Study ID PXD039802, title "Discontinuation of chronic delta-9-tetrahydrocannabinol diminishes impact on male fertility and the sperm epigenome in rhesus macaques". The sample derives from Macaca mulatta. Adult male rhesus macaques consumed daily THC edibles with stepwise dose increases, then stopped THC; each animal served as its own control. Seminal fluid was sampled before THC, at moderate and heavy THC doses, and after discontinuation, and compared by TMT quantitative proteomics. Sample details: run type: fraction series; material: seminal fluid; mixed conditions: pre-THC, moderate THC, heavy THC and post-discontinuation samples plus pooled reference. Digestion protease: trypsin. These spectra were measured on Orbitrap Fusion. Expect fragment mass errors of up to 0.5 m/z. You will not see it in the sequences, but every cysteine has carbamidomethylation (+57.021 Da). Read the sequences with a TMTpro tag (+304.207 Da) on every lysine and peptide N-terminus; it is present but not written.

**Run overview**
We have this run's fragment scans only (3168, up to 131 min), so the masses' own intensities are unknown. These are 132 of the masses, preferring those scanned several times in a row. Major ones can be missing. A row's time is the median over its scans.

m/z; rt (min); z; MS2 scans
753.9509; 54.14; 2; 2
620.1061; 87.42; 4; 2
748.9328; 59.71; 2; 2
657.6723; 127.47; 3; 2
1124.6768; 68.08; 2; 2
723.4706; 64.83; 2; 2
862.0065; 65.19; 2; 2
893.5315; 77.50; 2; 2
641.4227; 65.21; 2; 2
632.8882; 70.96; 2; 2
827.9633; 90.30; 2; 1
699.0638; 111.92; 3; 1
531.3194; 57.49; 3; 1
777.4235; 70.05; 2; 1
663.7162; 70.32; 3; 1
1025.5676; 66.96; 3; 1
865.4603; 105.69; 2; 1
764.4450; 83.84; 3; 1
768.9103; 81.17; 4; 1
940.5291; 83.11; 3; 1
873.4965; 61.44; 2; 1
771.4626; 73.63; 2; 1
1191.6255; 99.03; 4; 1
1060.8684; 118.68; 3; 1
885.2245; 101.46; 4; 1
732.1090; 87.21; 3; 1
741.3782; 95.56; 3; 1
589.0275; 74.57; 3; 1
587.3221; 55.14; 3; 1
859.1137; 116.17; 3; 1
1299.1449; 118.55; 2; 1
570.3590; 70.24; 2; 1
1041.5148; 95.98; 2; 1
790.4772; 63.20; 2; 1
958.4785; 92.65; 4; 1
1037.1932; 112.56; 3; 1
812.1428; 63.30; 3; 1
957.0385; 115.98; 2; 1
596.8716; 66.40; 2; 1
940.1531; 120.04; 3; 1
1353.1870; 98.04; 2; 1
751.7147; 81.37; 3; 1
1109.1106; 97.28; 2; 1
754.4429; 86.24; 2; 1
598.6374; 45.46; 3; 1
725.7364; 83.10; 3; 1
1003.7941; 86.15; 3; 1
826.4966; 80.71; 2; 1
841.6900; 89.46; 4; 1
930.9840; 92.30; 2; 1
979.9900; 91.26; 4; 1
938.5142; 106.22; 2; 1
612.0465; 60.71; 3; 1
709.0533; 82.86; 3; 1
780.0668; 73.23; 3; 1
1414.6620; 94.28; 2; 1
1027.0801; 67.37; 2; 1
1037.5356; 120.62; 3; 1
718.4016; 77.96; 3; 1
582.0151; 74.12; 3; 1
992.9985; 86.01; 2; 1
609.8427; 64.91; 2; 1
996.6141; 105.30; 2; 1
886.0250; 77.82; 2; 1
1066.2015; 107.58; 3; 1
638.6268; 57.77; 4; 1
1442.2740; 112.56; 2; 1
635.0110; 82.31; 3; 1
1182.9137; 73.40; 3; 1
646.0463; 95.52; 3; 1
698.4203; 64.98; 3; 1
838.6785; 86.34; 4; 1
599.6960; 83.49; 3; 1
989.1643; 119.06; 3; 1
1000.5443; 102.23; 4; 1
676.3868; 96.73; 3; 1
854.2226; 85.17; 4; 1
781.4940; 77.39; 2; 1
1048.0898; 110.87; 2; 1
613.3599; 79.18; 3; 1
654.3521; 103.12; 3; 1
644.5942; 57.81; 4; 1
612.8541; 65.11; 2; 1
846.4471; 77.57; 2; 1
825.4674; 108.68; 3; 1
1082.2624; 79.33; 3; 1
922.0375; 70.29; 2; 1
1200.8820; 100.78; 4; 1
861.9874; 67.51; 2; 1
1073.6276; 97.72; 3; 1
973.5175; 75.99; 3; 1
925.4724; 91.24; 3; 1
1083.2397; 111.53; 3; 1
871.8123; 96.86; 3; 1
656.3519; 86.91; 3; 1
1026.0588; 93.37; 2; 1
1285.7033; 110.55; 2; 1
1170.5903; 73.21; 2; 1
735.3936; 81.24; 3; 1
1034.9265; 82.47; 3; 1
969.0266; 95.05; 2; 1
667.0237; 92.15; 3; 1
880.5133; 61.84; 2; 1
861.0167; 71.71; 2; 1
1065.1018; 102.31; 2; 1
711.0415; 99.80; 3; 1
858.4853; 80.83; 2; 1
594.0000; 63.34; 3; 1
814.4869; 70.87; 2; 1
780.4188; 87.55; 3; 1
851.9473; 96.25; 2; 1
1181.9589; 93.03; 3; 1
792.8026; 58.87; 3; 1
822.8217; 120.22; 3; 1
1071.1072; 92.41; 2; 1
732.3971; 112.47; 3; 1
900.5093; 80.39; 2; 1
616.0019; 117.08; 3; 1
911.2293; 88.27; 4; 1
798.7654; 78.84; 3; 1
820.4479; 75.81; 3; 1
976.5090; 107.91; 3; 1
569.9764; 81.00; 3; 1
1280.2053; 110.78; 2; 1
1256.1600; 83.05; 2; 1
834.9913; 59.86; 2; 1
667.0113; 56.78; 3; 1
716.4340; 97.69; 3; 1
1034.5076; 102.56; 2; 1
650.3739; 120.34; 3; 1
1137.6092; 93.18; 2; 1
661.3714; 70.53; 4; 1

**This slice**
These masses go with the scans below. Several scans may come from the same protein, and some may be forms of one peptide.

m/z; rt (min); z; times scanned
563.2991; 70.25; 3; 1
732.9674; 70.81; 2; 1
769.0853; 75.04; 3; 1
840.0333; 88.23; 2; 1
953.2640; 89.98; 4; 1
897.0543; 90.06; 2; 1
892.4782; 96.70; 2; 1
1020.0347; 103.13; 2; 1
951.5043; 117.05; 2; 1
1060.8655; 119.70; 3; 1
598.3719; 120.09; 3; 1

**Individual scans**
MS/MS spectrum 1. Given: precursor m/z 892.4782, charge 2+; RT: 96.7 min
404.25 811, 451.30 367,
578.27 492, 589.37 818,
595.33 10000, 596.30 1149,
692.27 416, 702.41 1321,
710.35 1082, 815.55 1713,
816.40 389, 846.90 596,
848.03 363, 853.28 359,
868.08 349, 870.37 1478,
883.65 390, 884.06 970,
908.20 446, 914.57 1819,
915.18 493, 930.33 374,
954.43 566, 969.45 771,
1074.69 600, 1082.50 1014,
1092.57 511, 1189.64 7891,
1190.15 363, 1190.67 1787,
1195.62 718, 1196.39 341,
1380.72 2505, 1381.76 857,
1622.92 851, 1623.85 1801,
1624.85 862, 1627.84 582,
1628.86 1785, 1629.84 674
Best hit: VGQLLVCN[Deamidated]CIFR
Reliability: 99%
Peak annotations: y4 (595.33), y5 (710.35), y6 (870.37), y7 (969.45), y8 (1082.50), y9 (1195.62), y11 (1380.72), b1 (404.25), b3 (589.37), b4 (702.41), b5 (815.55), b6 (914.57), b7 (1074.69), b8 (1189.64), y4-NH3 (578.27), y5-H2O (692.27), y6-NH3 (853.28), prec-H2O++ (883.65), y4 13C (596.30), b5 13C (816.40), y11 13C (1381.76)

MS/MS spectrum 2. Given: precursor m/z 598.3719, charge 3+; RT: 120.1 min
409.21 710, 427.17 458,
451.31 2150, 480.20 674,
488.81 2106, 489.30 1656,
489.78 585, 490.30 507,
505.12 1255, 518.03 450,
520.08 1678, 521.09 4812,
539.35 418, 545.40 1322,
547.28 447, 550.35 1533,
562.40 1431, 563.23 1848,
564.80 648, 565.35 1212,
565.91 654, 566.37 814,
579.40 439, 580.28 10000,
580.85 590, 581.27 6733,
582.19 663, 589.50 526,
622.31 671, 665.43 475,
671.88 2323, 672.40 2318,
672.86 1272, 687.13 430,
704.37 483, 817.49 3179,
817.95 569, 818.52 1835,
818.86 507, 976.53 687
Best hit: NTLAIPLTDVK
Reliability: 99%
Peak annotations: y1 (451.31), y2 (550.35), y3 (665.43), y6 (976.53), y6++ (488.81), y7++ (545.40), y8++ (580.85), b4 (704.37), b5 (817.49), b5++ (409.21), b8++ (565.35), b9++ (622.31), b10++ (671.88)

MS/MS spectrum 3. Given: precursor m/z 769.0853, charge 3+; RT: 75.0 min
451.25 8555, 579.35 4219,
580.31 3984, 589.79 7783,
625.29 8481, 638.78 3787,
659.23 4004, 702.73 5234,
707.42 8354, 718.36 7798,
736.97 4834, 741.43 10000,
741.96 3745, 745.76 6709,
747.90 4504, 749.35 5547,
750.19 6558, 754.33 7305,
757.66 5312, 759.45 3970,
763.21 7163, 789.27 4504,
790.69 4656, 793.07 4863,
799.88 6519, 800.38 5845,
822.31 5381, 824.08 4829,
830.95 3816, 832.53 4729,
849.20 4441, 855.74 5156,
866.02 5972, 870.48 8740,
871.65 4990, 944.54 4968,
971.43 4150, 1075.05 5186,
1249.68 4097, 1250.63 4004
Best hit: ASQSVSSNLAWYQQK
Reliability: 90%
Peak annotations: y1 (451.25), y2 (579.35), y3 (707.42), y4 (870.48), b9++ (589.79), b10 (1249.68), b10++ (625.29), b11++ (718.36), b12++ (799.88), prec-H2O+++ (763.21), y4 13C (871.65), b10 13C (1250.63)

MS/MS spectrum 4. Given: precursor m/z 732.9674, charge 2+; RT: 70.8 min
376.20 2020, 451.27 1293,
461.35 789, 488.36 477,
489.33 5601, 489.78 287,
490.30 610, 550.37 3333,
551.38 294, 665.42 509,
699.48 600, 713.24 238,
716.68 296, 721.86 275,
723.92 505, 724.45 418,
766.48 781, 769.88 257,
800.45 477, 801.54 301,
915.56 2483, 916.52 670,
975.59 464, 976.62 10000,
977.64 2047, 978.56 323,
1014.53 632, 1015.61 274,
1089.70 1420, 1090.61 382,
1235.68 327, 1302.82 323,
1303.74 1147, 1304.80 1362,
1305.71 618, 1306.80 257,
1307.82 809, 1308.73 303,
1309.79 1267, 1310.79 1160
Relative to scan 2, the neutral mass is about 328.17 Da lighter. Recurring here: that scan's y1, y2, y3 and y6. Shifted by that mass: that scan's b4 to 376.20 (b1 here), b5 to 489.33 (b2 here).
Best hit: AIPLTDVK
Reliability: 99%
Peak annotations: y1 (451.27), y2 (550.37), y3 (665.42), y4 (766.48), y6 (976.62), y7 (1089.70), b1 (376.20), b2 (489.33), b4 (699.48), b5 (800.45), b6 (915.56), b7 (1014.53), a2 (461.35), prec-H2O++ (723.92), y2 13C (551.38), b5 13C (801.54), b6 13C (916.52), y6 13C (977.64), b7 13C (1015.61), y7 13C (1090.61)

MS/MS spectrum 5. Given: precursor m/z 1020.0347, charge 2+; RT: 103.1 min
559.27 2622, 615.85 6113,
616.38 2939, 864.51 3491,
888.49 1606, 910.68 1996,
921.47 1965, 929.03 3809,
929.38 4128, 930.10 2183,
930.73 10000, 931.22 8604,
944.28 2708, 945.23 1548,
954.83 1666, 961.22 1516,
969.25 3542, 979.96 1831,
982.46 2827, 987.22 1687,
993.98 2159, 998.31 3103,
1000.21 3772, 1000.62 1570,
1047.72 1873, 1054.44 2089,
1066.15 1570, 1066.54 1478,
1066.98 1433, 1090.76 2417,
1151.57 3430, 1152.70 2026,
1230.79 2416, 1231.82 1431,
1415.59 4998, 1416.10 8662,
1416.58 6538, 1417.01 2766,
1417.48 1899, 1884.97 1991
Best hit: FSLESLGISSLQTSEH
Reliability: 40%
Peak annotations: y8 (888.49), b8 (1151.57), b8 13C (1152.70)

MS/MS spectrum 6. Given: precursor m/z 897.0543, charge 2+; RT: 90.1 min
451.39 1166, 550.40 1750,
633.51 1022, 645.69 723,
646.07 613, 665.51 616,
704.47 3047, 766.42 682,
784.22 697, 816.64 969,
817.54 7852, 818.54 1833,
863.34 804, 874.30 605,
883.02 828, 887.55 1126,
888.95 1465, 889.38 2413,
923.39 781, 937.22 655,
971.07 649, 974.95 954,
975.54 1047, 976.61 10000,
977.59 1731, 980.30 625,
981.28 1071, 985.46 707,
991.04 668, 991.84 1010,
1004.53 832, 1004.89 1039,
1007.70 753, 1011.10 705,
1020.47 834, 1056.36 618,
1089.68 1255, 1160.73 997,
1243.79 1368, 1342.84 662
The same neutral mass as scan 2, at another charge, but 30 min earlier. The peaks in common include scan 2's b4, b5, y1, y2, y3 and y6.
Best hit: NTLAIPLTDVK
Reliability: 99%
Peak annotations: y1 (451.39), y2 (550.40), y3 (665.51), y4 (766.42), y6 (976.61), y7 (1089.68), y8 (1160.73), b3 (633.51), b4 (704.47), b5 (817.54), b9 (1243.79), b10 (1342.84), b5 13C (818.54), y6 13C (977.59)

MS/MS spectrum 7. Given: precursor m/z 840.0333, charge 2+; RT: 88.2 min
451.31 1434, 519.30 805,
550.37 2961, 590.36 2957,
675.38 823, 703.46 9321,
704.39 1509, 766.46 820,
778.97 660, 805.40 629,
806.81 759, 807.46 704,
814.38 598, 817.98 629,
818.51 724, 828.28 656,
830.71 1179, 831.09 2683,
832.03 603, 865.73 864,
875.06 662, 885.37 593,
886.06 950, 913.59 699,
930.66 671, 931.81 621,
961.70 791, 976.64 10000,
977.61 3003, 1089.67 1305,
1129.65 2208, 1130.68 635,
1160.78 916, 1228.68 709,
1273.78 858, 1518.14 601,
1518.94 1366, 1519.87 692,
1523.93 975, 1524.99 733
Against scan 2, this peptide measures about 114.04 Da lighter. Shared peaks include scan 2's y1, y2 and y6. Shifted by that mass: scan 2's b4 to 590.36 (b3 here), b5 to 703.46 (b4 here).
Best hit: TLAIPLTDVK
Reliability: 99%
Peak annotations: y1 (451.31), y2 (550.37), y4 (766.46), y6 (976.64), y7 (1089.67), y8 (1160.78), y9 (1273.78), b2 (519.30), b3 (590.36), b4 (703.46), b6 (913.59), b8 (1129.65), b9 (1228.68), a4 (675.38), prec-H2O++ (831.09), b4 13C (704.39), y6 13C (977.61), b8 13C (1130.68)

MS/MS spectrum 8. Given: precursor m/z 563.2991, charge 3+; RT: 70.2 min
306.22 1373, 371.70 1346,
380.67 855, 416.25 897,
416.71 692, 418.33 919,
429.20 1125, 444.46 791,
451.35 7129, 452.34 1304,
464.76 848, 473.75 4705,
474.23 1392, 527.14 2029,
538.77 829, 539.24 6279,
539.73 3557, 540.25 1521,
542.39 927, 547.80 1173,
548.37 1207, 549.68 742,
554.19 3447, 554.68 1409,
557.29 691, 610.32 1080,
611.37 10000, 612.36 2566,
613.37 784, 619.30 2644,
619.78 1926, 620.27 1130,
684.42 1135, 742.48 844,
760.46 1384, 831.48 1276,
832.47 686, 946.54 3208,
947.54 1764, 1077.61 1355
Best hit: LGPGMADMCK
Reliability: 99%
Peak annotations: y1 (451.35), y2 (611.37), y2++ (306.22), y4++ (429.20), b1 (418.33), b5 (760.46), b5++ (380.67), b6 (831.48), b6++ (416.25), b7 (946.54), b7++ (473.75), b8 (1077.61), b8++ (539.24), b9++ (619.30), y7-H2O++ (549.68), b9-H2O++ (610.32), y3++ or b5-H2O++ (371.70), y5++ or b7-H2O++ (464.76), y3 or b5-H2O (742.48), prec-H2O+++ (557.29), y1 13C (452.34), y2 13C (612.36), b6 13C (832.47), b7 13C (947.54)

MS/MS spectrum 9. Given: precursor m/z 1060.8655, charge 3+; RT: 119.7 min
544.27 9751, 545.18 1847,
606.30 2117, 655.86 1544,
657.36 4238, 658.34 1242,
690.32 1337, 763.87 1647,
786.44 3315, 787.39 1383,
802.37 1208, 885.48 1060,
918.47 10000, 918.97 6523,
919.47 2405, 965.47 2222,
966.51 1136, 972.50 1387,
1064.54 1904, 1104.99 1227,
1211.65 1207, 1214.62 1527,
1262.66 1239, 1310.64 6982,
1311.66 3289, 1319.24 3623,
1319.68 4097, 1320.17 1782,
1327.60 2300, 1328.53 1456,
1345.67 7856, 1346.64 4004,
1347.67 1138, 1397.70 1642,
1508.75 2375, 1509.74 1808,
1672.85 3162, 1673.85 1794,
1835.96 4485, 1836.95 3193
Best hit: EIMASEVFVSFQYPEFSVELPNTGR
Reliability: 99%
Peak annotations: y5 (544.27), y6 (657.36), y7 (786.44), y8 (885.48), y9 (972.50), y12 (1345.67), y13 (1508.75), b6 (965.47), b7 (1064.54), b8 (1211.65), b8++ (606.30), b9 (1310.64), b9++ (655.86), b10 (1397.70), b12 (1672.85), b13 (1835.96), b13++ (918.47), b16++ (1104.99), b19++ (1262.66), b20++ (1319.24), y5 13C (545.18), y6 13C (658.34), y7 13C (787.39), b6 13C (966.51), b9 13C (1311.66), y12 13C (1346.64), y13 13C (1509.74), b12 13C (1673.85), b13 13C (1836.95)

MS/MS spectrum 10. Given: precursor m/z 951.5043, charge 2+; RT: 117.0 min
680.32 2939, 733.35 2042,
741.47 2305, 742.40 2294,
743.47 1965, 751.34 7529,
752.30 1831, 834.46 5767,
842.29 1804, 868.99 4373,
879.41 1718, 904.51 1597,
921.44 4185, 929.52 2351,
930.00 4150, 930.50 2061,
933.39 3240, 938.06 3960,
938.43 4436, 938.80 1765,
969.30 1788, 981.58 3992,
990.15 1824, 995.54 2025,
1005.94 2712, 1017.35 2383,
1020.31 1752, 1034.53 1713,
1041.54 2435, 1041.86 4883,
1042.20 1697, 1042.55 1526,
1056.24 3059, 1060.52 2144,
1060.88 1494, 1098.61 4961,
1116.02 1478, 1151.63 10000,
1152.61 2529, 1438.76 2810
Best hit: FSLESLGISSLQTSE
Reliability: 70%
Peak annotations: y7 (751.34), y9 (921.44), y10 (1034.53), b6 (981.58), b8 (1151.63), b11 (1438.76), y7-H2O (733.35), y7 13C (752.30), b8 13C (1152.61)

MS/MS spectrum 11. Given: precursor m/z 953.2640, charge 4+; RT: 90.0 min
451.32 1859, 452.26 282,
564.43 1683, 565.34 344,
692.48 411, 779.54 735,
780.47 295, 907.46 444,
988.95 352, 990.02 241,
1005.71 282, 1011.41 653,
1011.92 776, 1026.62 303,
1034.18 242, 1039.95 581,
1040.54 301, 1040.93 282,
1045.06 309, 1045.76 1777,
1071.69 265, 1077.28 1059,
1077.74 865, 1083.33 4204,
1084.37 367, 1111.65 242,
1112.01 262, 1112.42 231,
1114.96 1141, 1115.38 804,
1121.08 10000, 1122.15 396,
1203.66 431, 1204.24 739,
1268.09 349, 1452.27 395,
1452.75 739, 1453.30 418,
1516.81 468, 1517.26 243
Best hit: FSLESLGISSLQTSEHGTVQPGETIQSQIK
Reliability: 90%
Peak annotations: y1 (451.32), y2 (564.43), y3 (692.48), y4 (779.54), y5 (907.46), b20++ (1203.66), b25++ (1452.75), y2 13C (565.34), y4 13C (780.47)

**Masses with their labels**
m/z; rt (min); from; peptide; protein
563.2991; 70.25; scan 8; LGPGMADMCK; Prosaposin (G7N278)
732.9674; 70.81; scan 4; AIPLTDVK; TGM4
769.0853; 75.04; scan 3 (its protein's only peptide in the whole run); ASQSVSSNLAWYQQK; Ig-like domain-containing protein (F7G0V7) (rests on one peptide)
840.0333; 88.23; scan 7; TLAIPLTDVK; TGM4
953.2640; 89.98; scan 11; FSLESLGISSLQTSEHGTVQPGETIQSQIK; TGM4
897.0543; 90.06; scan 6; NTLAIPLTDVK; TGM4
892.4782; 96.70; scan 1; VGQLLVCN[Deamidated]CIFR; TGM4
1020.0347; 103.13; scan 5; FSLESLGISSLQTSEH (only a guess); TGM4, if the peptide is right
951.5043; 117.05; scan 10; FSLESLGISSLQTSE (uncertain); TGM4, if the peptide is right
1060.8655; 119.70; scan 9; EIMASEVFVSFQYPEFSVELPNTGR; TGM4
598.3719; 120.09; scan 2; NTLAIPLTDVK; TGM4

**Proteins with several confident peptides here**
- Scans 1, 2, 4, 6, 7, 9 and 11: 6 peptides of Protein-glutamine gamma-glutamyltransferase 4 (TGM4, A0A5F8AHV0). These scans cover residues 574-651 of its 684 residues. Scans 5 and 10 may belong here too.